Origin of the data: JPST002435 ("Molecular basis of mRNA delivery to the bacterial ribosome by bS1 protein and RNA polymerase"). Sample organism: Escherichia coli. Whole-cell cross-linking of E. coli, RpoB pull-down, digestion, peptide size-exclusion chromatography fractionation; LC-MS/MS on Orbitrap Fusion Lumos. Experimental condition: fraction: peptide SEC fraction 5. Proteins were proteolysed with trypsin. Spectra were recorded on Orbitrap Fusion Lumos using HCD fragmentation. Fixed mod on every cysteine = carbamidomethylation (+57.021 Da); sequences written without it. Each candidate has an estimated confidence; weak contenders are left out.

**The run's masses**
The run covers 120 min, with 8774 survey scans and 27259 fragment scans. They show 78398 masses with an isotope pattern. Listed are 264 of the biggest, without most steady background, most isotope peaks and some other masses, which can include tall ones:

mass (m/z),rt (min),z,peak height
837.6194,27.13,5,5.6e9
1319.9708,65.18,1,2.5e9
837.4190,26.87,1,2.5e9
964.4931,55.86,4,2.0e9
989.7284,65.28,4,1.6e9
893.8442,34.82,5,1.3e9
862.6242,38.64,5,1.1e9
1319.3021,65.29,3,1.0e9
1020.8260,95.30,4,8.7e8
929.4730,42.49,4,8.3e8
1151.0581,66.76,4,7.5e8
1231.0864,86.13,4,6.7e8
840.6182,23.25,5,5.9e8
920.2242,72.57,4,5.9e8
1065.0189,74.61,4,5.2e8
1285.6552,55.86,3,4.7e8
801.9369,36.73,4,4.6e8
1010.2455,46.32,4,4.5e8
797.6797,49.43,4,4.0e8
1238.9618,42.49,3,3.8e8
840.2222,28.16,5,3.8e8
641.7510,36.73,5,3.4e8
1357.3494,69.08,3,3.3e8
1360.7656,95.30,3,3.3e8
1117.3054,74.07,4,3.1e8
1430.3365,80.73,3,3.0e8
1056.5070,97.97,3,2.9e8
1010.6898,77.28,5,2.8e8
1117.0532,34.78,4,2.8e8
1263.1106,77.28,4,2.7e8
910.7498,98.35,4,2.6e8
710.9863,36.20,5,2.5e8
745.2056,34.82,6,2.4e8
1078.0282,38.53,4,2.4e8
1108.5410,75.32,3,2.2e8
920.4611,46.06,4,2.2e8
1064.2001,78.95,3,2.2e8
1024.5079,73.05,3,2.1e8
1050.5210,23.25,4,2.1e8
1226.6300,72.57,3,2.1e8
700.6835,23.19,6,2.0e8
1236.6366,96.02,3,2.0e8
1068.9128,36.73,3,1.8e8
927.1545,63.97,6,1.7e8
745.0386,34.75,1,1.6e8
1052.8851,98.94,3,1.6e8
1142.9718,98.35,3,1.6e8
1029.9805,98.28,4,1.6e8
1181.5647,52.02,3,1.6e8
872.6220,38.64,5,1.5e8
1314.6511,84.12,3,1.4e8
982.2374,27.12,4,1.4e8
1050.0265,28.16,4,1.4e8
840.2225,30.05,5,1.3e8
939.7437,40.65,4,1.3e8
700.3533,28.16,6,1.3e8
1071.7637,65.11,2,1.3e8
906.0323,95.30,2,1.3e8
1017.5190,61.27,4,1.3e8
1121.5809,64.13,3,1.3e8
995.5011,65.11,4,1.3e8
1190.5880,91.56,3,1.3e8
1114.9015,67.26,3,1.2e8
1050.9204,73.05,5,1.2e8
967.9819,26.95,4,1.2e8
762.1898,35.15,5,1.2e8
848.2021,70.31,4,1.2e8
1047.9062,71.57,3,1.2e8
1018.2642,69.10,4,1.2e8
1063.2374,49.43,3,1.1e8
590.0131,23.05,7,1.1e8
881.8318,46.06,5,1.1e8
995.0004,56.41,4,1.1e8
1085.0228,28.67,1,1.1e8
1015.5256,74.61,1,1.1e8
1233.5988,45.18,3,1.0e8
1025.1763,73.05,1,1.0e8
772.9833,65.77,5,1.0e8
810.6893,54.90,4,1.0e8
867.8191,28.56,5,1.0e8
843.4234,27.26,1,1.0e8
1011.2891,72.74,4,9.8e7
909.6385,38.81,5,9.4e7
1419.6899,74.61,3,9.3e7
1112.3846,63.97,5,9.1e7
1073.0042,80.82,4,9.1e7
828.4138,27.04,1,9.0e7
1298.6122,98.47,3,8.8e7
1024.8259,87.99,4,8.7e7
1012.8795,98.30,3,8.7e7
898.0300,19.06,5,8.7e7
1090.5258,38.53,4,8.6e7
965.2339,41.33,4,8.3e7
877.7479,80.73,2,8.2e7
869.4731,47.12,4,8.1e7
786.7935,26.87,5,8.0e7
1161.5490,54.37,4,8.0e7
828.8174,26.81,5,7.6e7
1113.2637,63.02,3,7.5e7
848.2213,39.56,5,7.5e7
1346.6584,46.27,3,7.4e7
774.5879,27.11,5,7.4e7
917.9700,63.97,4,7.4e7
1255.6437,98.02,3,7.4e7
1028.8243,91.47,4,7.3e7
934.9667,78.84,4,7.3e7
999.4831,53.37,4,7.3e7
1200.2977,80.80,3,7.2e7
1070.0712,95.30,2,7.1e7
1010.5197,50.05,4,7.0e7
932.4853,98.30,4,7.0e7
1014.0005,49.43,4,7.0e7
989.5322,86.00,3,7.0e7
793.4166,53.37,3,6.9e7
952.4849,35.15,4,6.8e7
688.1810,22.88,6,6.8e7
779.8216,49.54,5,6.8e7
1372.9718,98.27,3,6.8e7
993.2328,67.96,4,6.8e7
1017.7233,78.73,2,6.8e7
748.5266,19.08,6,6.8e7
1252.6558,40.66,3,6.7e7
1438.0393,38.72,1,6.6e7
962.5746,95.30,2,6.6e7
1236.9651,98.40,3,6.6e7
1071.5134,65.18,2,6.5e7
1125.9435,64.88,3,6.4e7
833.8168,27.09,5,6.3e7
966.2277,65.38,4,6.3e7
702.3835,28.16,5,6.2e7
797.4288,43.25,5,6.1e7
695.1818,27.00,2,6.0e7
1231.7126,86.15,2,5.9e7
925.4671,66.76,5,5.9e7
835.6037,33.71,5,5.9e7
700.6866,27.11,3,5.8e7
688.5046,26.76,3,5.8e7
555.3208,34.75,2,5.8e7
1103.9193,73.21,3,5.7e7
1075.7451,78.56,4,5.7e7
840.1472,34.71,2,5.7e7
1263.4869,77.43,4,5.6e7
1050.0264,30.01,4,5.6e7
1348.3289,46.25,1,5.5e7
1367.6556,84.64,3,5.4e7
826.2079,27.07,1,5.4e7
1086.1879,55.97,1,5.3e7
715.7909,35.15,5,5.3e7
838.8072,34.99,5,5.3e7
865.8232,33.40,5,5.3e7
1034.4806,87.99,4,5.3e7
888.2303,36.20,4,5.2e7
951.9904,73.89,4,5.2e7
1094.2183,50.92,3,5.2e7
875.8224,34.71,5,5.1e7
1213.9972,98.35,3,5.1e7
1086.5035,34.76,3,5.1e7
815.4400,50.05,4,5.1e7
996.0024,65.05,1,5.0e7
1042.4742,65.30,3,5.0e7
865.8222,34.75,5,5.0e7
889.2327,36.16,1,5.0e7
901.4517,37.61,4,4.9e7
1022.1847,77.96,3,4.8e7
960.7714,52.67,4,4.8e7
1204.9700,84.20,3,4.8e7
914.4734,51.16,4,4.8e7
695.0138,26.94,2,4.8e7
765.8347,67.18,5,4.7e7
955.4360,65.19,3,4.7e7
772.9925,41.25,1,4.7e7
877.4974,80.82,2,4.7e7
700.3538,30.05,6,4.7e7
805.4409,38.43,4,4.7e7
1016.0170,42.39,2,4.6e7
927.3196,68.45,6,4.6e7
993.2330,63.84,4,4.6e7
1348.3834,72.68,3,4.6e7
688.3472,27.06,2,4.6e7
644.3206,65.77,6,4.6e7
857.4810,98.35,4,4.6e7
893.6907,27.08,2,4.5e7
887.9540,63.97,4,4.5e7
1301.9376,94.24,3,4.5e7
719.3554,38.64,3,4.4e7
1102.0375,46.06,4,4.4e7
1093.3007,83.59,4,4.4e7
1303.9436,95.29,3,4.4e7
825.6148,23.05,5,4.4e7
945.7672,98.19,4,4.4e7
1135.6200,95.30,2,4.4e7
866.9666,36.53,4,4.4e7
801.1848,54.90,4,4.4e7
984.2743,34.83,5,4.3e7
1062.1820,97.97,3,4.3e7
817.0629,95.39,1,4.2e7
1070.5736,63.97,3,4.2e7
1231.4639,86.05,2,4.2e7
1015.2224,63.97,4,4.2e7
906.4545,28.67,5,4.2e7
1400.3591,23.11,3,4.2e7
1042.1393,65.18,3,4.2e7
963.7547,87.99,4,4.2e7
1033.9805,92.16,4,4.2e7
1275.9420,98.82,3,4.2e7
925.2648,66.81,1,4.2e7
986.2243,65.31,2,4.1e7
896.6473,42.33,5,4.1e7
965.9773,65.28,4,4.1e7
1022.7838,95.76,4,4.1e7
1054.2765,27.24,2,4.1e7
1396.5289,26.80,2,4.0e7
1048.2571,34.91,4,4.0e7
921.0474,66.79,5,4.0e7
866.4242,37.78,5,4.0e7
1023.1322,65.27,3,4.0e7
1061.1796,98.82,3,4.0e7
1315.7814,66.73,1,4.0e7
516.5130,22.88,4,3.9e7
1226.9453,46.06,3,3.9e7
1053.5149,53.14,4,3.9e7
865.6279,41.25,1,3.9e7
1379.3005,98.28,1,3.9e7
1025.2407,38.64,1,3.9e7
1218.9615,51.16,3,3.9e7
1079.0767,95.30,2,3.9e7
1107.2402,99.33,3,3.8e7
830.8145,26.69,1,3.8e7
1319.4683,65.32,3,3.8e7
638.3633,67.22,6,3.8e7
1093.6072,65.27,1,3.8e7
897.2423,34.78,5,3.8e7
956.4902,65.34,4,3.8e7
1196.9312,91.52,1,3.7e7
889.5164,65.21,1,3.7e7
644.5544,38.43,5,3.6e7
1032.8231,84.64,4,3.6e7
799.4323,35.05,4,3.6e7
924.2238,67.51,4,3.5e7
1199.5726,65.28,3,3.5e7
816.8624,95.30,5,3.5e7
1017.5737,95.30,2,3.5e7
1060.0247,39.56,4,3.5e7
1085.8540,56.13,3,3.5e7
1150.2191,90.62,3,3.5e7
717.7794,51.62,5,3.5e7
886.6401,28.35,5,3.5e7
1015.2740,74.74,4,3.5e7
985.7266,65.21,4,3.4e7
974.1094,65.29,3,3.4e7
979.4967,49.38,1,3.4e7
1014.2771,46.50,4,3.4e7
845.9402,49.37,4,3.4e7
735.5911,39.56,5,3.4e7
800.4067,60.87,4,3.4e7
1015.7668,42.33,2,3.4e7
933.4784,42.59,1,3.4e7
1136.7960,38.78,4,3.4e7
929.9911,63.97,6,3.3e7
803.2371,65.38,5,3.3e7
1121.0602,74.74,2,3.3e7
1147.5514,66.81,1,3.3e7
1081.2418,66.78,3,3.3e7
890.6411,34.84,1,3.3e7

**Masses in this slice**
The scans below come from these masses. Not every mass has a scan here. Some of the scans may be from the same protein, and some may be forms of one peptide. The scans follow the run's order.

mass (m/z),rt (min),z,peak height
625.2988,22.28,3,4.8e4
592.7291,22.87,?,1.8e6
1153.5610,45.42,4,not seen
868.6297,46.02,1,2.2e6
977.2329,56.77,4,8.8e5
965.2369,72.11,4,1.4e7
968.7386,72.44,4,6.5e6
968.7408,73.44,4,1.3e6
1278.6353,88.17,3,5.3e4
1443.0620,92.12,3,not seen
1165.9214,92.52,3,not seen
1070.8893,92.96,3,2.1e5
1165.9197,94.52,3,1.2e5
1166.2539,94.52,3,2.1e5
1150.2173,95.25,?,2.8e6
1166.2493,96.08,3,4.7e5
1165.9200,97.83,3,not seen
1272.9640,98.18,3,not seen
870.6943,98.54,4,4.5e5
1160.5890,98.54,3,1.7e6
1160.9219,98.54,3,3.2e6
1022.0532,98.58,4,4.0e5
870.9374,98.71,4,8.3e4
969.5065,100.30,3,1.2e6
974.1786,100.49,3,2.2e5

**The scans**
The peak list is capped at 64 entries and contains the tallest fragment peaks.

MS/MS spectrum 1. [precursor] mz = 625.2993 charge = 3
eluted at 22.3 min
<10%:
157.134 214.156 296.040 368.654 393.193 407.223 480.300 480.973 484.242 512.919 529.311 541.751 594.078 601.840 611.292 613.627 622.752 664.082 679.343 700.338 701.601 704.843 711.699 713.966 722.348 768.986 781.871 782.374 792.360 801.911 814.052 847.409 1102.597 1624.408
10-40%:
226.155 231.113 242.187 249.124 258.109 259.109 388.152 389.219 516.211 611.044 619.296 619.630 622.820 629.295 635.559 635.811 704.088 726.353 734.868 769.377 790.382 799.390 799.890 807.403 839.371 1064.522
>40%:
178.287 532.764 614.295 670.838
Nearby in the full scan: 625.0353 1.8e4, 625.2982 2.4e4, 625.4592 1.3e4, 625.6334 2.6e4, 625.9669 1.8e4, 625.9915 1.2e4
Assignments:
839.37	y7
484.24	y8++ +K
1064.52	y9 +P
532.76	y9++
614.30	y10++ +Y
670.84	y11++ +I
734.87	y12++ +Q
799.39	y13++ +E
726.35	y12-NH3++
790.38	y13-H2O++
259.11	b2-H2O
388.15	b3-H2O
516.21	b4-H2O
629.30	b5-H2O
792.36	b6-H2O
249.12	a2
619.30	precursor-H2O+++
619.63	precursor-NH3+++
226.16	int. PK
258.11	int. EQ
389.22	int. YPK
799.89	y13++ 13C
Call: EFEQIYPKPGWVEHD
Estimated confidence: 99%
Protein: Glycerol kinase (glpK, P0A6F4)

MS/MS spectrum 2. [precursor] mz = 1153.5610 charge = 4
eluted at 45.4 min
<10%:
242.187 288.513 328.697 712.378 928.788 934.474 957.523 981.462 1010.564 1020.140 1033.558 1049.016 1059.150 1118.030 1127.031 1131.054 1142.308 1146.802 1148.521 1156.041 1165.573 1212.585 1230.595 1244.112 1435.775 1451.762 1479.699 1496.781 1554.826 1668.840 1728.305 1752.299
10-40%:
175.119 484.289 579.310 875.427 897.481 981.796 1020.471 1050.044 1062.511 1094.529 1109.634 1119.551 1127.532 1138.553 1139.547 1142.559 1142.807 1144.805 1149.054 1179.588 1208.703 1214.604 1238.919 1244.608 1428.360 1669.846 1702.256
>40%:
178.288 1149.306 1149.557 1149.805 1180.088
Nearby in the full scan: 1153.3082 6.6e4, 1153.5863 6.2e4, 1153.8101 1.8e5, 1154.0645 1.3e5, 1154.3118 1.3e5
Assignments:
175.12	y1 +R
1062.51	y9
981.46	y17++
1127.03	y19++ +QY
1554.83	b14
1131.05	b20++
1179.59	b21++ +P
1212.59	b32+++
1118.03	y19-H2O++
1149.05	precursor-NH3++++
1127.53	y19++ 13C
1149.31	precursor-NH3++++ 13C
1149.56	precursor-NH3++++ 13C2
1149.81	precursor-NH3++++ 13C3
1180.09	b21++ 13C
Call: VKPIRDENGLAVDFEIDGEYPQYGNNDERVDSIACDLVER via the M+1 peak
Estimated confidence: 55%
Alternative assignments: anything else [45%]
Protein: PFL-like enzyme TdcE (tdcE, P42632), if the peptide is right

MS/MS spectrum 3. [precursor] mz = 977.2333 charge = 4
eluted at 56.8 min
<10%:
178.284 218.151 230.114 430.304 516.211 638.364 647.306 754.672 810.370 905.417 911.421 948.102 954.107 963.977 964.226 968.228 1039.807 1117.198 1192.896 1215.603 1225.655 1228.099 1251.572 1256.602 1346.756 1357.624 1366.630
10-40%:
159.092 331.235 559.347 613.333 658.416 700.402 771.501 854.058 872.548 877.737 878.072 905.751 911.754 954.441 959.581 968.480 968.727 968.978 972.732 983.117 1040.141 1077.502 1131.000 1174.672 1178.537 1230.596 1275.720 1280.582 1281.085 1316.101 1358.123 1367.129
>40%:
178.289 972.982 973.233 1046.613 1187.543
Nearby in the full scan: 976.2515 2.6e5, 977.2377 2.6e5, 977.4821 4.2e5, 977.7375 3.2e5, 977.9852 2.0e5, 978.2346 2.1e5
Assignments:
218.15	y2 +AK
331.24	y3 +L
430.30	y4 +V
559.35	y5 +E
658.42	y6 +V
771.50	y7 +L
872.55	y8 +T
959.58	y9 +S
1046.61	y10 +S
1174.67	y11 +Q
1275.72	y12 +T
638.36	y12++
1346.76	y13 +A
647.31	b5
810.37	b6 +Y
1131.00	b18++
1187.54	b19++ +I
1280.58	b20++ +W
854.06	b20+++
1316.10	b21++ +A
877.74	b21+++
1366.63	b22++ +T
911.42	b22+++
954.11	b23+++ +Q
983.12	b24+++ +S
516.21	b4-H2O
1178.54	b19-H2O++
1357.62	b22-H2O++
1358.12	b22-NH3++
972.73	precursor-H2O++++
972.98	precursor-NH3++++
230.11	int. TQ
159.09	imm. W
878.07	b21+++ 13C
911.75	b22+++ 13C
954.44	b23+++ 13C
973.23	precursor-NH3++++ 13C
1281.09	b20++ 13C
1367.13	b22++ 13C
Call: EFEQIYPKPGW[Dioxidation]VEHDPM[Oxidation]EIWATQSSTLVEVLAK
Estimated confidence: 50%
Alternative assignments: EFEQIYPKP[Oxidation]GW[Dioxidation]VEHDPMEIWATQSSTLVEVLAK [25%]; anything else [25%]
The fragments leave the site open.
Protein: Glycerol kinase (glpK, P0A6F4), if the peptide is right

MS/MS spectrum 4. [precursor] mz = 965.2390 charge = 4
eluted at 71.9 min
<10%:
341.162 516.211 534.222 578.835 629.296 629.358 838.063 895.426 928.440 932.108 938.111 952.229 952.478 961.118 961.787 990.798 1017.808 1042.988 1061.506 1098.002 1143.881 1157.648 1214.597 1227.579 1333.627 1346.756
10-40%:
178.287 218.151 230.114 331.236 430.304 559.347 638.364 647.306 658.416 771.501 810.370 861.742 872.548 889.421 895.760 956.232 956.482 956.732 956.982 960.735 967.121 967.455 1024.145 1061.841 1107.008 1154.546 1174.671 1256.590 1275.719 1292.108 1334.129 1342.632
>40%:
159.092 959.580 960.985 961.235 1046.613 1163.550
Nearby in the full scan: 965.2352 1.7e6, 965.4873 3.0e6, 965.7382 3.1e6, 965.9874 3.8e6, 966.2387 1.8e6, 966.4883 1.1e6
Assignments:
218.15	y2 +AK
331.24	y3 +L
430.30	y4 +V
559.35	y5 +E
658.42	y6 +V
771.50	y7 +L
872.55	y8 +T
959.58	y9 +S
1046.61	y10 +S
1174.67	y11 +Q
1275.72	y12 +T
638.36	y12++
1346.76	y13 +A
534.22	b4
647.31	b5 +I
810.37	b6 +Y
928.44	b15++
1107.01	b18++ +PME
1163.55	b19++ +I
1256.59	b20++ +W
838.06	b20+++
1292.11	b21++ +A
861.74	b21+++
1342.63	b22++ +T
895.43	b22+++
938.11	b23+++ +Q
967.12	b24+++ +S
1157.65	y11-NH3
578.84	y11-H2O++
629.36	y12-H2O++
516.21	b4-H2O
629.30	b5-H2O
1098.00	b18-H2O++
1154.55	b19-H2O++
1333.63	b22-H2O++
1334.13	b22-NH3++
960.74	precursor-H2O++++
960.99	precursor-NH3++++
230.11	int. TQ
341.16	int. PGW
159.09	imm. W
895.76	b22+++ 13C
961.24	precursor-NH3++++ 13C
967.46	b24+++ 13C
Call: EFEQIYPKPGWVEHDPMEIWATQSSTLVEVLAK
Estimated confidence: 99%
Protein: Glycerol kinase (glpK, P0A6F4)

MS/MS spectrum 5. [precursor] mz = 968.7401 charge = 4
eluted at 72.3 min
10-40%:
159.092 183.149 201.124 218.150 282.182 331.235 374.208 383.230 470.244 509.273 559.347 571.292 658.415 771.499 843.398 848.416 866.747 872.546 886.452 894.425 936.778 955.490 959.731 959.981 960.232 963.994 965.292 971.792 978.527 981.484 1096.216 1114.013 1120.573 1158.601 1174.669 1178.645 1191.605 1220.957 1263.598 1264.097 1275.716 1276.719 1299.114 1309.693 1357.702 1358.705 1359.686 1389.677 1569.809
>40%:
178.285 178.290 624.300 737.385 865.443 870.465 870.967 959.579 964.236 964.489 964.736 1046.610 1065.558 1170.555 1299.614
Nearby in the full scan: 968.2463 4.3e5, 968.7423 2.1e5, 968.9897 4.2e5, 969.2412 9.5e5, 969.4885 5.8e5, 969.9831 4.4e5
Assignments:
218.15	y2 +AK
331.24	y3 +L
559.35	y5 +EV
658.42	y6 +V
771.50	y7 +L
872.55	y8 +T
959.58	y9 +S
1046.61	y10 +S
1174.67	y11 +Q
1275.72	y12 +T
1389.68	b11
1114.01	b18++
1170.56	b19++ +I
1263.60	b20++ +W
1299.11	b21++ +A
971.79	b24+++ +TQS
201.12	y2-NH3
964.24	precursor-H2O++++
964.49	precursor-NH3++++
374.21	int. IYP
159.09	imm. W
964.74	precursor-NH3++++ 13C
1264.10	b20++ 13C
1276.72	y12 13C
1299.61	b21++ 13C
Call: E[Methyl]FEQIYPKPGWVEHDPMEIWATQSSTLVEVLAK
Estimated confidence: 10%
Alternative assignments: EFE[Methyl]QIYPKPGWVEHDPMEIWATQSSTLVEVLAK [10%]; anything else [80%]
The fragments leave the site open.
Protein: Glycerol kinase (glpK, P0A6F4), if the peptide is right

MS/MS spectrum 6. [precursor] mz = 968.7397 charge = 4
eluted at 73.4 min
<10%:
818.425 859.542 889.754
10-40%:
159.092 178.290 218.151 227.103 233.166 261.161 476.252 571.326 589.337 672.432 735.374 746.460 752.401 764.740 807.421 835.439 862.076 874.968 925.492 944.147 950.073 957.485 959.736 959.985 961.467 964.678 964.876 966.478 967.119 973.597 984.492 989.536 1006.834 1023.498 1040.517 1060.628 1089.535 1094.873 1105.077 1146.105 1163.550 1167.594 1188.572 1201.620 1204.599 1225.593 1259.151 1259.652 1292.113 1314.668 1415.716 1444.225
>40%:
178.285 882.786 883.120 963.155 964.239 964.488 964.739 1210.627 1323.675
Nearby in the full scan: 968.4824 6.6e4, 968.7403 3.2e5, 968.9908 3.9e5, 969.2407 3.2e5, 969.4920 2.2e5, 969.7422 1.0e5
Assignments:
218.15	y2 +AK
672.43	y6
973.60	y9 +STL
1060.63	y10 +S
1163.55	b19++
1292.11	b21++ +WA
967.12	b24+++ +TQS
964.24	precursor-H2O++++
964.49	precursor-NH3++++
159.09	imm. W
964.74	precursor-NH3++++ 13C
Call: EFEQIYPKPGWVEHDPMEIWATQSSTLVE[Methyl]VLAK
Estimated confidence: 35%
Alternative assignments: anything else [65%]
Protein: Glycerol kinase (glpK, P0A6F4), if the peptide is right

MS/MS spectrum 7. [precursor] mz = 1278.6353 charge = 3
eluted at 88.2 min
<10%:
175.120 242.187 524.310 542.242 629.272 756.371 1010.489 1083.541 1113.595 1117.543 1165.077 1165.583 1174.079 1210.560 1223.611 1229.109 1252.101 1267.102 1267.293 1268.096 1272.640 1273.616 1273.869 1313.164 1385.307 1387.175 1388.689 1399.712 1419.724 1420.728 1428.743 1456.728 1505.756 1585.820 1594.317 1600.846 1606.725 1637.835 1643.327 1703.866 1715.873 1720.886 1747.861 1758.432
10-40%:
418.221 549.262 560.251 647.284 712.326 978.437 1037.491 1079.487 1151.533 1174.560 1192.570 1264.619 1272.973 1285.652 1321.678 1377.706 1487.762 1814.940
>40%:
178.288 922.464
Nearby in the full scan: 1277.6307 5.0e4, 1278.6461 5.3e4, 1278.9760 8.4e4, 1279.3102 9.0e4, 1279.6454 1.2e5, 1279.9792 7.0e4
Assignments:
175.12	y1 +R
418.22	y3 +GW
549.26	y4 +M
712.33	y5 +Y
922.46	y7 +PL
1037.49	y8 +D
1151.53	y9 +N
1264.62	y10 +L
1377.71	y11 +L
1505.76	y12 +Q
1747.86	y14 +NQ
1010.49	y17++ +GTN
1117.54	y19++ +DV
1174.08	y20++ +L
1223.61	y21++ +V
1321.68	y23++ +PV
1428.74	y25++ +TL
1594.32	y28++ +PAY
1637.84	y29++ +S
560.25	b6
647.28	b7 +S
978.44	b10 +PAY
1079.49	b11 +T
1192.57	b12 +L
1388.69	b14 +PV
1487.76	b15 +V
1600.85	b16 +L
1715.87	b17 +D
1814.94	b18 +V
1165.08	y20-H2O++
1313.16	y23-NH3++
1585.82	y28-NH3++
542.24	b6-H2O
629.27	b7-H2O
1174.56	b12-H2O
1272.64	precursor-H2O+++
1272.97	precursor-NH3+++
524.31	int. PVVLD
1165.58	y20-H2O++ 13C
Call: TACGGISPAYTLPVVLDVGTNNQQLLNDPLYMGWR
Estimated confidence: 90%
Protein: NAD-dependent malic enzyme (maeA, P26616)

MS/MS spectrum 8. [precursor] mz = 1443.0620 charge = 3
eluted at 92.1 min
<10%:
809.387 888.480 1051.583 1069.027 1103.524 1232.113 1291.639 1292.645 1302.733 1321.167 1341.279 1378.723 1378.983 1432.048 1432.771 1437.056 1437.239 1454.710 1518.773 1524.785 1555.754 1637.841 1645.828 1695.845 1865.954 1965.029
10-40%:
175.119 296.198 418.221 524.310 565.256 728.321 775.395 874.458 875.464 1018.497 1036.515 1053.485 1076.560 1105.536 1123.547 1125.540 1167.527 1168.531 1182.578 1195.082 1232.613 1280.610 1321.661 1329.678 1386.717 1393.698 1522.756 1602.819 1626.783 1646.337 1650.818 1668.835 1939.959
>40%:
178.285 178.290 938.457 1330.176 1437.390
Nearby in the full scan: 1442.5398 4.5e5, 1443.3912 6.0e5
Assignments:
175.12	y1 +R
418.22	y3 +GW
565.26	y4 +M[Oxidation]
728.32	y5 +Y
938.46	y7 +PL
1053.49	y8 +D
1167.53	y9 +N
1280.61	y10 +L
1393.70	y11 +L
1522.76	y12 +Q[Deamidated]
1650.82	y13 +Q
1182.58	y20++
1232.11	y21++ +V
1330.18	y23++ +PV
1386.72	y24++ +L
1437.24	y25++ +T
1518.77	y26++ +Y
1602.82	y28++ +PA
1646.34	y29++ +S
809.39	b7
1036.52	b10 +GGI
1123.55	b11 +S
1291.64	b13 +PA
1454.71	b14 +Y
1555.75	b15 +T
1668.84	b16 +L
874.46	y7-CH4SO
1103.52	y9-CH4SO
1321.17	y23-H2O++
1321.66	y23-NH3++
296.20	b3-H2O
1018.50	b10-H2O
1105.54	b11-H2O
1437.06	precursor-H2O+++
1437.39	precursor-NH3+++
524.31	int. PVVLD
1168.53	y9 13C
1232.61	y21++ 13C
1292.65	b13 13C
Call: LSLYTACGGISPAYTLPVVLDVGTNNQQ[Deamidated]LLNDPLYM[Oxidation]GWR
Estimated confidence: 75%
Alternative assignments: LSLYTACGGISPAYTLPVVLDVGTNN[Deamidated]QQLLNDPLYM[Oxidation]GWR [10%]; LSLYTACGGISPAYTLPVVLDVGTN[Deamidated]NQQLLNDPLYM[Oxidation]GWR [10%]; LSLYTACGGISPAYTLPVVLDVGTNNQ[Deamidated]QLLNDPLYM[Oxidation]GWR [5%]
The fragments leave the site open.
Protein: NAD-dependent malic enzyme (maeA, P26616)

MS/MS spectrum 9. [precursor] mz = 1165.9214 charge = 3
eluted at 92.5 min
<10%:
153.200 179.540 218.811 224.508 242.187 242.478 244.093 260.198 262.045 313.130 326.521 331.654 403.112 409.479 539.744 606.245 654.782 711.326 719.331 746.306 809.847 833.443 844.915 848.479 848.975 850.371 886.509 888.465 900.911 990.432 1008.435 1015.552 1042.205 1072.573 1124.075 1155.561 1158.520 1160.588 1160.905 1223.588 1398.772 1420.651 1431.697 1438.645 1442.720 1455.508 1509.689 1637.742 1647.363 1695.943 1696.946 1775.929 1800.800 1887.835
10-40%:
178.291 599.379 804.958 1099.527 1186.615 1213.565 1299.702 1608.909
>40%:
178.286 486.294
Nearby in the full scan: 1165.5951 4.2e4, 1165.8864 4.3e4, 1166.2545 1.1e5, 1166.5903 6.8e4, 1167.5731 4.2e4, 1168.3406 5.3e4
Assignments:
260.20	y2 +LK
486.29	y4 +PE
599.38	y5 +L
886.51	y8 +GMV
1015.55	y9 +E
1072.57	y10 +G
1186.62	y11 +N
1299.70	y12 +L
1398.77	y13 +V
1608.91	y15 +PL
804.96	y15++
1695.94	y16 +S
848.48	y16++
606.25	b5
719.33	b6 +L
850.37	b7 +M
1008.44	b9 +SA
1438.65	b13
1509.69	b14 +A
1637.74	b15 +Q
1800.80	b16 +Y
1887.84	b17 +S
242.19	y2-H2O
990.43	b9-H2O
244.09	int. GEG
848.98	y16++ 13C
1696.95	y16 13C
Call: ITDEM[Oxidation]LMSASETLAQYSPLVLNGEGMVLPELK
Estimated confidence: 99%
Protein: NAD-dependent malic enzyme (maeA, P26616)

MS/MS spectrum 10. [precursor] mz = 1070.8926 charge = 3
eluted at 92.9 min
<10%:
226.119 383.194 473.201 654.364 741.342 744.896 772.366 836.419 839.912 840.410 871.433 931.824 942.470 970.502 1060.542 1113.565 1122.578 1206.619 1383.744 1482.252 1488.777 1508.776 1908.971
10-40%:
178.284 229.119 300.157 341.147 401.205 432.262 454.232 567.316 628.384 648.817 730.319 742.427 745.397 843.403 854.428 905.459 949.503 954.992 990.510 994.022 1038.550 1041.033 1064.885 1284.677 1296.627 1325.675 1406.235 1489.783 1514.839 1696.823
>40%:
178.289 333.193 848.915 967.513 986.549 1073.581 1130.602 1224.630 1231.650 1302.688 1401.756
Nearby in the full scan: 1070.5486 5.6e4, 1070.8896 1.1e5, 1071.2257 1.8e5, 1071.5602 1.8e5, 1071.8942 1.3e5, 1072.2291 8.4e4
Assignments:
333.19	y2 +WK
432.26	y3 +V
628.38	y5 +PV
742.43	y6 +N
986.55	y8 +PF
1073.58	y9 +S
1130.60	y10 +G
1231.65	y11 +T
1302.69	y12 +A
1401.76	y13 +V
1514.84	y14 +L
994.02	y19++
1122.58	y21++ +AW
229.12	b2 +VE
300.16	b3 +A
401.21	b4 +T
741.34	b7 +PQD
854.43	b8 +I
967.51	b9 +I
1038.55	b10 +A
1224.63	b11 +W
1325.68	b12 +T
1696.82	b16
1908.97	b18 +LV
1284.68	y12-H2O
1383.74	y13-H2O
383.19	b4-H2O
836.42	b8-H2O
949.50	b9-H2O
1206.62	b11-H2O
1064.89	precursor-H2O+++
226.12	int. PQ
341.15	int. PQD
454.23	int. PQDI
567.32	int. PQDII
654.36	int. PFNPVV
Call: VEATPQDIIAWTEGNALVATGSPFNPVVWK
Estimated confidence: 99%
Protein: NAD-dependent malic enzyme (maeA, P26616)

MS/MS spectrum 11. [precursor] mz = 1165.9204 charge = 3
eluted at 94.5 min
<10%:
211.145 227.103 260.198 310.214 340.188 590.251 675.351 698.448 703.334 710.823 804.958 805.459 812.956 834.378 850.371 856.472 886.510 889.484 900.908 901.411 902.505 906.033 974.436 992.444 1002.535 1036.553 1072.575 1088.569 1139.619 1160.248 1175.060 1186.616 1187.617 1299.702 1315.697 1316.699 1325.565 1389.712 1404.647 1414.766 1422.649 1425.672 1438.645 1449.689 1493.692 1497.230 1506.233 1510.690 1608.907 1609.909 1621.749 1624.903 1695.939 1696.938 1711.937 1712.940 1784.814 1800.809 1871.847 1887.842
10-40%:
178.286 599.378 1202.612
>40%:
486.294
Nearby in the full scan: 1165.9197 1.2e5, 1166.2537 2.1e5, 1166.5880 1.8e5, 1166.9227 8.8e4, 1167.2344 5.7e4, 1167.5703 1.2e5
Same precursor as scan 9, but 2 min later. A modification may sit on another residue here, which would move the fragments between the two sites. Recurring here: that scan's y2, y4 and y5.
Assignments:
260.20	y2 +LK
486.29	y4 +PE
599.38	y5 +L
698.45	y6 +V
902.51	y8 +GM[Oxidation]
1088.57	y10 +GE
1202.61	y11 +N
1315.70	y12 +L
1414.77	y13 +V
1624.90	y15 +PL
812.96	y15++
1711.94	y16 +S
856.47	y16++
590.25	b5
703.33	b6 +L
834.38	b7 +M
992.44	b9 +SA
1422.65	b13
1493.69	b14 +A
1621.75	b15 +Q
1784.81	b16 +Y
1871.85	b17 +S
974.44	b9-H2O
1404.65	b13-H2O
1160.25	precursor-NH3+++
211.15	int. PL
227.10	int. PE
310.21	int. PLV
340.19	int. LPE
1316.70	y12 13C
1712.94	y16 13C
Call: ITDEMLMSASETLAQYSPLVLNGEGM[Oxidation]VLPELK
Estimated confidence: 99%
Protein: NAD-dependent malic enzyme (maeA, P26616)

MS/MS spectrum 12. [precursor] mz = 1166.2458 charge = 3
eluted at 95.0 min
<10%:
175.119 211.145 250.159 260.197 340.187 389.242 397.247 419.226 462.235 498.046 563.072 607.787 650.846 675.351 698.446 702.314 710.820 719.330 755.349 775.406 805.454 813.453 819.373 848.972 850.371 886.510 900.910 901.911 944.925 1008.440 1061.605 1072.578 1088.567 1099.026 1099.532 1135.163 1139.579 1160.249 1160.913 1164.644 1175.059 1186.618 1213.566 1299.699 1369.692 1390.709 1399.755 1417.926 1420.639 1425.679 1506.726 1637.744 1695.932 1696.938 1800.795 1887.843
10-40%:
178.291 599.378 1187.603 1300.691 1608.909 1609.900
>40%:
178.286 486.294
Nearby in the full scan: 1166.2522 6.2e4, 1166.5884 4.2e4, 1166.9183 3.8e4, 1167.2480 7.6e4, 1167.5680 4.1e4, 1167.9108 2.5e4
Against scan 9, the neutral mass is about 0.97 Da heavier. Shared peaks include that scan's b15, b16, b17, y2, y4, y5, y8 and y10. Shifted by that mass, divided by the ion's charge: that scan's y11 to 1187.60, y12 to 1300.69, y13 to 1399.76, y15 to 1609.90, y15++ to 805.45.
Assignments:
260.20	y2 +LK
389.24	y3 +E
486.29	y4 +P
599.38	y5 +L
698.45	y6 +V
886.51	y8 +GM
1072.58	y10 +GE
1187.60	y11 +N[Deamidated]
1300.69	y12 +L
650.85	y12++
1399.76	y13 +V
1609.90	y15 +PL
805.45	y15++
1696.94	y16 +S
848.97	y16++
719.33	b6
850.37	b7 +M
1008.44	b9 +SA
1637.74	b15
1800.80	b16 +Y
1887.84	b17 +S
1420.64	b13-H2O
1160.25	precursor-H2O+++
211.15	int. PL
340.19	int. LPE
397.25	int. SPLV
Call: ITDEM[Oxidation]LMSASETLAQYSPLVLN[Deamidated]GEGMVLPELK
Estimated confidence: 95%
Protein: NAD-dependent malic enzyme (maeA, P26616)

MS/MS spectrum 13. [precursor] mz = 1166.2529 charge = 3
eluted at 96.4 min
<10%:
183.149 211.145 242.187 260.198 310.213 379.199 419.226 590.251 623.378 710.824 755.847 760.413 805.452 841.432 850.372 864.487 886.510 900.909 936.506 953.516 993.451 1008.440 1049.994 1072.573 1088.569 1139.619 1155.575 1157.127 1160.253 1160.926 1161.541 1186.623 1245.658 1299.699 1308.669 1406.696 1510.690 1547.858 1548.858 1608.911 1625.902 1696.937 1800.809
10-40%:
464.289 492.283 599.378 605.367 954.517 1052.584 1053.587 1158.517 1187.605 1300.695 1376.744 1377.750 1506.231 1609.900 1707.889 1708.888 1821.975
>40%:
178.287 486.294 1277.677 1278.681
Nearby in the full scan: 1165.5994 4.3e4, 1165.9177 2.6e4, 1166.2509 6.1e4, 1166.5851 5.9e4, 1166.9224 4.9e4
The same precursor as scan 12. A modification may sit on another residue here, which would move the fragments between the two sites. Recurring here: scan 12's y5, y8, y10, y11, y12, y15, y15++ and y16.
Assignments:
260.20	y2 +LK
486.29	y4 +PE
599.38	y5 +L
886.51	y8 +GMV
1072.57	y10 +GE
1187.61	y11 +N[Deamidated]
1300.70	y12 +L
1609.90	y15 +PLV
805.45	y15++
1696.94	y16 +S
590.25	b5
850.37	b7 +LM[Oxidation]
1008.44	b9 +SA
1800.81	b16
242.19	y2-H2O
1160.25	precursor-H2O+++
310.21	int. PLV
Call: ITDEMLM[Oxidation]SASETLAQYSPLVLN[Deamidated]GEGMVLPELK
Estimated confidence: 85%
Alternative assignments: anything else [15%]
Protein: NAD-dependent malic enzyme (maeA, P26616)

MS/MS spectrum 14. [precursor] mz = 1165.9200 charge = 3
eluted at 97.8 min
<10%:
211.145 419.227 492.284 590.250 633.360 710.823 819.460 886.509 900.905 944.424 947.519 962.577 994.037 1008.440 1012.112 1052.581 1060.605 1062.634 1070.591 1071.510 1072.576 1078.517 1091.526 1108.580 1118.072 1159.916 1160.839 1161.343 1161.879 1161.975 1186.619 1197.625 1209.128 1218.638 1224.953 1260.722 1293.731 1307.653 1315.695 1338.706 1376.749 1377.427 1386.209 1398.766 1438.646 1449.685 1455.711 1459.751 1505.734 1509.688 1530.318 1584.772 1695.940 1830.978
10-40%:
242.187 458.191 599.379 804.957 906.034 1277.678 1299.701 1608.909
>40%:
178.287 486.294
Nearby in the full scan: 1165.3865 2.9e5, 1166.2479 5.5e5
Same precursor as scan 11, but 3 min later. A modification may sit on another residue here, which would move the fragments between the two sites. Recurring here: that scan's b5, y4 and y5.
Assignments:
486.29	y4
599.38	y5 +L
886.51	y8 +GMV
1072.58	y10 +GE
1186.62	y11 +N
1299.70	y12 +L
1398.77	y13 +V
1608.91	y15 +PL
804.96	y15++
1695.94	y16 +S
994.04	y18++ +QY
590.25	b5
1008.44	b9
1438.65	b13
1509.69	b14 +A
242.19	y2-H2O
1159.92	precursor-H2O+++
Call: ITDEMLM[Oxidation]SASETLAQYSPLVLNGEGMVLPELK
Estimated confidence: 85%
Alternative assignments: anything else [15%]
Protein: NAD-dependent malic enzyme (maeA, P26616)

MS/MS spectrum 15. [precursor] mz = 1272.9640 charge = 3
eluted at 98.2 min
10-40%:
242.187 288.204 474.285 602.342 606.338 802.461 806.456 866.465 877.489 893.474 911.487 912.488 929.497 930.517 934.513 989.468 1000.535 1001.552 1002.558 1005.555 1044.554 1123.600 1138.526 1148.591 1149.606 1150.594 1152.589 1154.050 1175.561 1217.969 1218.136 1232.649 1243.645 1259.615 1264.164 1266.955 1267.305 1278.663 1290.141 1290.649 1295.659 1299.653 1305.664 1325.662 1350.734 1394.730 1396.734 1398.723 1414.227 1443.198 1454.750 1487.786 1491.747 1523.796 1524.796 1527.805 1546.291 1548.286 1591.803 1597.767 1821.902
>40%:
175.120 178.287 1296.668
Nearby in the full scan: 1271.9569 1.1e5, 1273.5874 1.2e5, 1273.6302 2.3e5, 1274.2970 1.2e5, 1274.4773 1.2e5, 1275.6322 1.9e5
Assignments: none made
Call: not identified

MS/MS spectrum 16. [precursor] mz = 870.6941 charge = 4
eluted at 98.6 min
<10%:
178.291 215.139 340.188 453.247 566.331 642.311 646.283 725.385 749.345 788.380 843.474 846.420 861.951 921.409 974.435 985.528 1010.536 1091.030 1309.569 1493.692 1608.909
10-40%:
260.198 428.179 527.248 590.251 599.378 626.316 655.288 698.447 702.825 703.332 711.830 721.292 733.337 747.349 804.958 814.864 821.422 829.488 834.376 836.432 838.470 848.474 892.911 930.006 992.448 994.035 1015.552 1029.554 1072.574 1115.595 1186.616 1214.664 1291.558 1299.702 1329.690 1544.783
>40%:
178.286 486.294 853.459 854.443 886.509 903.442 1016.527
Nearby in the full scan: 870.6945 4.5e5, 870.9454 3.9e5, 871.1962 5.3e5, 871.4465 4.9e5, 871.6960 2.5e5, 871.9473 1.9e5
Against scan 14, the neutral mass is about 15.99 Da lighter. Recurring here: that scan's y5, y8, y10, y11, y12, y15, y15++ and y18++. Moved by the same mass: scan 14's b9 to 992.45, b14 to 1493.69.
Assignments:
260.20	y2 +LK
486.29	y4 +PE
599.38	y5 +L
698.45	y6 +V
829.49	y7 +M
886.51	y8 +G
1015.55	y9 +E
1072.57	y10 +G
1186.62	y11 +N
1299.70	y12 +L
1608.91	y15 +PLV
804.96	y15++
848.47	y16++ +S
930.01	y17++ +Y
994.04	y18++ +Q
1029.55	y19++ +A
215.14	b2 +IT
590.25	b5 +DEM
703.33	b6 +L
834.38	b7 +M
921.41	b8 +S
992.45	b9 +A
1309.57	b12 +SET
1493.69	b14 +LA
985.53	y18-NH3++
974.44	b9-H2O
1291.56	b12-H2O
340.19	int. LPE
Call: ITDEMLMSASETLAQYSPLVLNGEGMVLPELK
Estimated confidence: 99%
Protein: NAD-dependent malic enzyme (maeA, P26616)

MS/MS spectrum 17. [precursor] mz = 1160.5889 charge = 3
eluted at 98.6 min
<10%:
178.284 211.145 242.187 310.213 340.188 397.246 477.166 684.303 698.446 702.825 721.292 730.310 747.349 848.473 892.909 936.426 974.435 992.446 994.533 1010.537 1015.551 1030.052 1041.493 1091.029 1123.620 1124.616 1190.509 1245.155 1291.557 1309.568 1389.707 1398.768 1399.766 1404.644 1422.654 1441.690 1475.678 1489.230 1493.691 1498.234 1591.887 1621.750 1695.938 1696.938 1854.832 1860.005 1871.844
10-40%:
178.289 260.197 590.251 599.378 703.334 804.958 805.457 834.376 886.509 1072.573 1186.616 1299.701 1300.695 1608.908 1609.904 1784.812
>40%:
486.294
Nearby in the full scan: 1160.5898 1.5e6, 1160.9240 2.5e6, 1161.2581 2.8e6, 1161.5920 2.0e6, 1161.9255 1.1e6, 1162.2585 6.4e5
Same neutral mass as scan 16, in a different charge state and at about the same time. Shared peaks include scan 16's y8, y9, y10, y11, y12, y15, y15++ and y16++.
Assignments:
260.20	y2 +LK
486.29	y4 +PE
599.38	y5 +L
698.45	y6 +V
886.51	y8 +GM
1015.55	y9 +E
1072.57	y10 +G
1186.62	y11 +N
1299.70	y12 +L
1398.77	y13 +V
1608.91	y15 +PL
804.96	y15++
1695.94	y16 +S
848.47	y16++
590.25	b5
703.33	b6 +L
834.38	b7 +M
992.45	b9 +SA
1309.57	b12 +SET
1422.65	b13 +L
1493.69	b14 +A
1621.75	b15 +Q
1784.81	b16 +Y
1871.84	b17 +S
242.19	y2-H2O
1591.89	y15-NH3
974.44	b9-H2O
1190.51	b11-H2O
1291.56	b12-H2O
1404.64	b13-H2O
1475.68	b14-H2O
1854.83	b17-NH3
211.15	int. PL
310.21	int. PLV
340.19	int. LPE
397.25	int. SPLV
477.17	int. TDEM
805.46	y15++ 13C
1300.70	y12 13C
1399.77	y13 13C
1609.90	y15 13C
1696.94	y16 13C
Call: ITDEMLMSASETLAQYSPLVLNGEGMVLPELK
Estimated confidence: 99%
Protein: NAD-dependent malic enzyme (maeA, P26616)

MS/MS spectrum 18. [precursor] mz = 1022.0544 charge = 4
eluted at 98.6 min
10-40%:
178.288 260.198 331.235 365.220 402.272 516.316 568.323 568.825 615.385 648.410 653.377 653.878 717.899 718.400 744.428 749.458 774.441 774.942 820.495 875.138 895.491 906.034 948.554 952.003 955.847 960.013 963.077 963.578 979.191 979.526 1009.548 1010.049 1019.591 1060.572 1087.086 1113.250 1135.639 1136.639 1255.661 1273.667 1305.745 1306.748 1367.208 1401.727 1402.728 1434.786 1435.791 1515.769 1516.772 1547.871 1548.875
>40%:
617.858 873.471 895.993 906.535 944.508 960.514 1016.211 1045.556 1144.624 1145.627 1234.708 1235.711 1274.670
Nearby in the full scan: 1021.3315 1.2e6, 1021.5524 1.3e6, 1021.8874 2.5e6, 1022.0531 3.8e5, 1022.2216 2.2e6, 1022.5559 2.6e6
Assignments:
365.22	y3 +AFK
648.41	y6 +GIL
749.46	y7 +T
820.50	y8 +A
948.55	y9 +Q
1019.59	y10 +A
979.19	b27+++
1234.71	y24-NH3++
979.53	b27+++ 13C
Call: NVSVNEPFFQGHFPGKPIFPGVLILEAMAQATGILAFK
Estimated confidence: 60%
Alternative assignments: anything else [40%]
Protein: 3-hydroxyacyl-[acyl-carrier-protein] dehydratase FabZ (fabZ, P0A6Q8), if the peptide is right

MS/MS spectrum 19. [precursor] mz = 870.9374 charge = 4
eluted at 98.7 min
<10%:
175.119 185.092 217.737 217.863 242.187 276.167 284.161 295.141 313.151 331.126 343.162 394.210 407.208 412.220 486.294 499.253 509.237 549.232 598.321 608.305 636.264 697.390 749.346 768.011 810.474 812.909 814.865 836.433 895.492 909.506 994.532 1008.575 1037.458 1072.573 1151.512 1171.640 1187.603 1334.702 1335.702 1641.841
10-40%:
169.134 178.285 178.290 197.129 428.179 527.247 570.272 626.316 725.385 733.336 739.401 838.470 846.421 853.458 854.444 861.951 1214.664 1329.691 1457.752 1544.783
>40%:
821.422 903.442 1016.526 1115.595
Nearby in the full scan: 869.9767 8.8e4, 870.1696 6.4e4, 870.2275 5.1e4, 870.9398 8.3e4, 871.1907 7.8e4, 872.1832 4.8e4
Assignments: none made
Call: unassigned

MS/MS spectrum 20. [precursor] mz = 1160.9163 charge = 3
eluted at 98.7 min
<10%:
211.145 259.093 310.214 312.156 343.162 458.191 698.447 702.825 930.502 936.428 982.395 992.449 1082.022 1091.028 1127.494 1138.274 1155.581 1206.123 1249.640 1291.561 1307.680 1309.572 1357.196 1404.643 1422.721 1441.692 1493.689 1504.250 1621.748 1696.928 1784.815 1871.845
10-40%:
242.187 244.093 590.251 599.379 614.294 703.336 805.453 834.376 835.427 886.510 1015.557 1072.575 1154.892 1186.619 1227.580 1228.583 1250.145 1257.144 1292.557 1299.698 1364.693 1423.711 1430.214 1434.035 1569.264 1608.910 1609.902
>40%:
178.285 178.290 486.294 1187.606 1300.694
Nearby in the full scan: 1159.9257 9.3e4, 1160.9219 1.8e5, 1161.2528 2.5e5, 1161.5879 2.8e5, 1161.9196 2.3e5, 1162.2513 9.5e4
Compared with scan 16, the neutral mass is about 0.98 Da heavier. Shared peaks include scan 16's b12, b14, y4, y5, y6, y8, y9 and y10. Moved by the same mass, divided by the ion's charge: that scan's y11 to 1187.61, y12 to 1300.69, y15 to 1609.90, y15++ to 805.45, y17++ to 930.50.
Assignments:
486.29	y4
599.38	y5 +L
698.45	y6 +V
886.51	y8 +GM
1015.56	y9 +E
1072.58	y10 +G
1187.61	y11 +N[Deamidated]
1300.69	y12 +L
1609.90	y15 +PLV
805.45	y15++
1696.93	y16 +S
930.50	y17++ +Y
590.25	b5
703.34	b6 +L
834.38	b7 +M
992.45	b9 +SA
1309.57	b12 +SET
1493.69	b14 +LA
1621.75	b15 +Q
1784.82	b16 +Y
1871.85	b17 +S
242.19	y2-H2O
312.16	b3-H2O
1291.56	b12-H2O
1404.64	b13-H2O
211.15	int. PL
244.09	int. GEG
310.21	int. PLV
1292.56	b12-H2O 13C
Call: ITDEMLMSASETLAQYSPLVLN[Deamidated]GEGMVLPELK
Estimated confidence: 98%
Protein: NAD-dependent malic enzyme (maeA, P26616)

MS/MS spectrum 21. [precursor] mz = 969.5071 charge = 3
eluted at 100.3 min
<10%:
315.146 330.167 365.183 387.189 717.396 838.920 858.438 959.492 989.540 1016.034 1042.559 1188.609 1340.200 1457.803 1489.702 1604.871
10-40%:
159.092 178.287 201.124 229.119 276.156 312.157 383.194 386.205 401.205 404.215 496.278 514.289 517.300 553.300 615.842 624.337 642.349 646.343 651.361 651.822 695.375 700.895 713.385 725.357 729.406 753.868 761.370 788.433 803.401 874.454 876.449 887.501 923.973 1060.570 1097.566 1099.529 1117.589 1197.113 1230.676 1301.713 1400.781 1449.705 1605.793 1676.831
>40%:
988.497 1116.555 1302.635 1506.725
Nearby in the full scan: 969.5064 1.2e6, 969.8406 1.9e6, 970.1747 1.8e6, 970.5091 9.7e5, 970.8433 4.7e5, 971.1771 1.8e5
Assignments:
276.16	y2 +EK
404.22	y3 +Q
517.30	y4 +L
646.34	y5 +E
761.37	y6 +D
874.45	y7 +L
988.50	y8 +N
1116.56	y9 +Q
1302.64	y10 +W
651.82	y10++
1449.71	y11 +F
725.36	y11++
1506.73	y12 +G
753.87	y12++
1605.79	y13 +V
803.40	y13++
1676.83	y14 +A
838.92	y14++
923.97	y16++ +GL
959.49	y17++ +A
1016.03	y18++ +L
1097.57	y19++ +Y
1197.11	y22++ +GAA
229.12	b2 +EV
330.17	b3 +T
401.21	b4 +A
514.29	b5 +L
642.35	b7 +GA
713.39	b8 +A
876.45	b9 +Y
989.54	b10 +L
1060.57	b11 +A
1117.59	b12 +G
1230.68	b13 +L
1301.71	b14 +A
1400.78	b15 +V
1457.80	b16 +G
1604.87	b17 +F
386.21	y3-H2O
387.19	y3-NH3
1099.53	y9-NH3
1489.70	y12-NH3
1188.61	y22-NH3++
312.16	b3-H2O
383.19	b4-H2O
496.28	b5-H2O
553.30	b6-H2O
624.34	b7-H2O
695.38	b8-H2O
858.44	b9-H2O
1042.56	b11-H2O
201.12	a2
315.15	int. WQ
159.09	imm. W
Call: EVTALGAAYLAGLAVGFWQNLDELQEK
Estimated confidence: 99%
Protein: Glycerol kinase (glpK, P0A6F4)

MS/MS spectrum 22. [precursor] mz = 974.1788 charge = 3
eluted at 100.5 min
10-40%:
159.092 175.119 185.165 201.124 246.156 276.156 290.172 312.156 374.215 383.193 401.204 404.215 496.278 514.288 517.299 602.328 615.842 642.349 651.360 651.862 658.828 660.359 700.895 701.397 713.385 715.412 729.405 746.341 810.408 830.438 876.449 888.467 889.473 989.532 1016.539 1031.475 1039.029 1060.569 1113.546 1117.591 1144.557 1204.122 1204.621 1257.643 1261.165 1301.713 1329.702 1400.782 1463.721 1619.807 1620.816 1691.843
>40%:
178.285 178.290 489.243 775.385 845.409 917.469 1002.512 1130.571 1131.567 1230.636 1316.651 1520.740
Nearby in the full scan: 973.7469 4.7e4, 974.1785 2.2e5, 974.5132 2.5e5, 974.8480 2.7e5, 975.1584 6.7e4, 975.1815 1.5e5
Compared with scan 21, this peptide measures about 14.02 Da heavier. The peaks in common include scan 21's b10, b11, b12, b14, b15, y2, y3 and y4. Shifted by that mass: that scan's y5 to 660.36, y6 to 775.39, y7 to 888.47, y8 to 1002.51, y9 to 1130.57.
Assignments:
276.16	y2 +EK
404.22	y3 +Q
517.30	y4 +L
660.36	y5 +E[Methyl]
775.39	y6 +D
888.47	y7 +L
1002.51	y8 +N
1130.57	y9 +Q
1316.65	y10 +W
658.83	y10++
1463.72	y11 +F
1520.74	y12 +G
1619.81	y13 +V
810.41	y13++
1204.12	y22++
401.20	b4
514.29	b5 +L
642.35	b7 +GA
713.39	b8 +A
876.45	b9 +Y
989.53	b10 +L
1060.57	b11 +A
1117.59	b12 +G
1301.71	b14 +LA
1400.78	b15 +V
1113.55	y9-NH3
312.16	b3-H2O
383.19	b4-H2O
496.28	b5-H2O
201.12	a2
159.09	imm. W
889.47	y7 13C
1204.62	y22++ 13C
1620.82	y13 13C
Call: EVTALGAAYLAGLAVGFWQNLDE[Methyl]LQEK
Estimated confidence: 85%
Alternative assignments: anything else [15%]
Protein: Glycerol kinase (glpK, P0A6F4)

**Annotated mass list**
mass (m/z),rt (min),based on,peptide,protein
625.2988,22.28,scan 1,EFEQIYPKPGWVEHD,glpK
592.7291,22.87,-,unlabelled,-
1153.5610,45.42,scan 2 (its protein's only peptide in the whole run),VKPIRDENGLAVDFEIDGEYPQYGNNDERVDSIACDLVER via the M+1 peak (uncertain),"tdcE, if the peptide is right (rests on one peptide)"
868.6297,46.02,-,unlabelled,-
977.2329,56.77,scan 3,EFEQIYPKPGW[Dioxidation]VEHDPM[Oxidation]EIWATQSSTLVEVLAK (only a guess),"glpK, if the peptide is right"
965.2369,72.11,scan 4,EFEQIYPKPGWVEHDPMEIWATQSSTLVEVLAK,glpK
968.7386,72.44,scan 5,E[Methyl]FEQIYPKPGWVEHDPMEIWATQSSTLVEVLAK (only a guess),"glpK, if the peptide is right"
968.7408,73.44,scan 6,EFEQIYPKPGWVEHDPMEIWATQSSTLVE[Methyl]VLAK (only a guess),"glpK, if the peptide is right"
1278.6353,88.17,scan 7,TACGGISPAYTLPVVLDVGTNNQQLLNDPLYMGWR,maeA
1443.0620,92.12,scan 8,LSLYTACGGISPAYTLPVVLDVGTNNQQ[Deamidated]LLNDPLYM[Oxidation]GWR (site uncertain),maeA
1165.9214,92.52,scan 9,ITDEM[Oxidation]LMSASETLAQYSPLVLNGEGMVLPELK,maeA
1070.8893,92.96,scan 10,VEATPQDIIAWTEGNALVATGSPFNPVVWK,maeA
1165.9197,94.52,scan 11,ITDEMLMSASETLAQYSPLVLNGEGM[Oxidation]VLPELK,maeA
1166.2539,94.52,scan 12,ITDEM[Oxidation]LMSASETLAQYSPLVLN[Deamidated]GEGMVLPELK,maeA
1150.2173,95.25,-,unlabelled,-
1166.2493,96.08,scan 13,ITDEMLM[Oxidation]SASETLAQYSPLVLN[Deamidated]GEGMVLPELK,maeA
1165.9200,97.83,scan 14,ITDEMLM[Oxidation]SASETLAQYSPLVLNGEGMVLPELK,maeA
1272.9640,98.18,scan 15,unlabelled,-
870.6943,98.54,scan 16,ITDEMLMSASETLAQYSPLVLNGEGMVLPELK,maeA
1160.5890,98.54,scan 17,ITDEMLMSASETLAQYSPLVLNGEGMVLPELK,maeA
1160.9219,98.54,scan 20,ITDEMLMSASETLAQYSPLVLN[Deamidated]GEGMVLPELK,maeA
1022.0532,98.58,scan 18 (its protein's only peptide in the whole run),NVSVNEPFFQGHFPGKPIFPGVLILEAMAQATGILAFK (uncertain),"fabZ, if the peptide is right (rests on one peptide)"
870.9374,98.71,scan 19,unlabelled,-
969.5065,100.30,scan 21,EVTALGAAYLAGLAVGFWQNLDELQEK,glpK
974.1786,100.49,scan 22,EVTALGAAYLAGLAVGFWQNLDE[Methyl]LQEK,glpK

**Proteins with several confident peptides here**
- Scans 1, 4, 21 and 22: 3 peptides of Glycerol kinase (glpK, P0A6F4). These scans cover residues 35-67 and 438-464 of its 502 residues. Scans 3, 5 and 6 may belong here too.
- Scans 7, 8, 9, 10, 11, 12, 13, 14, 16, 17 and 20: 4 peptides of NAD-dependent malic enzyme (maeA, P26616). These scans cover residues 176-214, 423-452 and 482-513 of its 565 residues.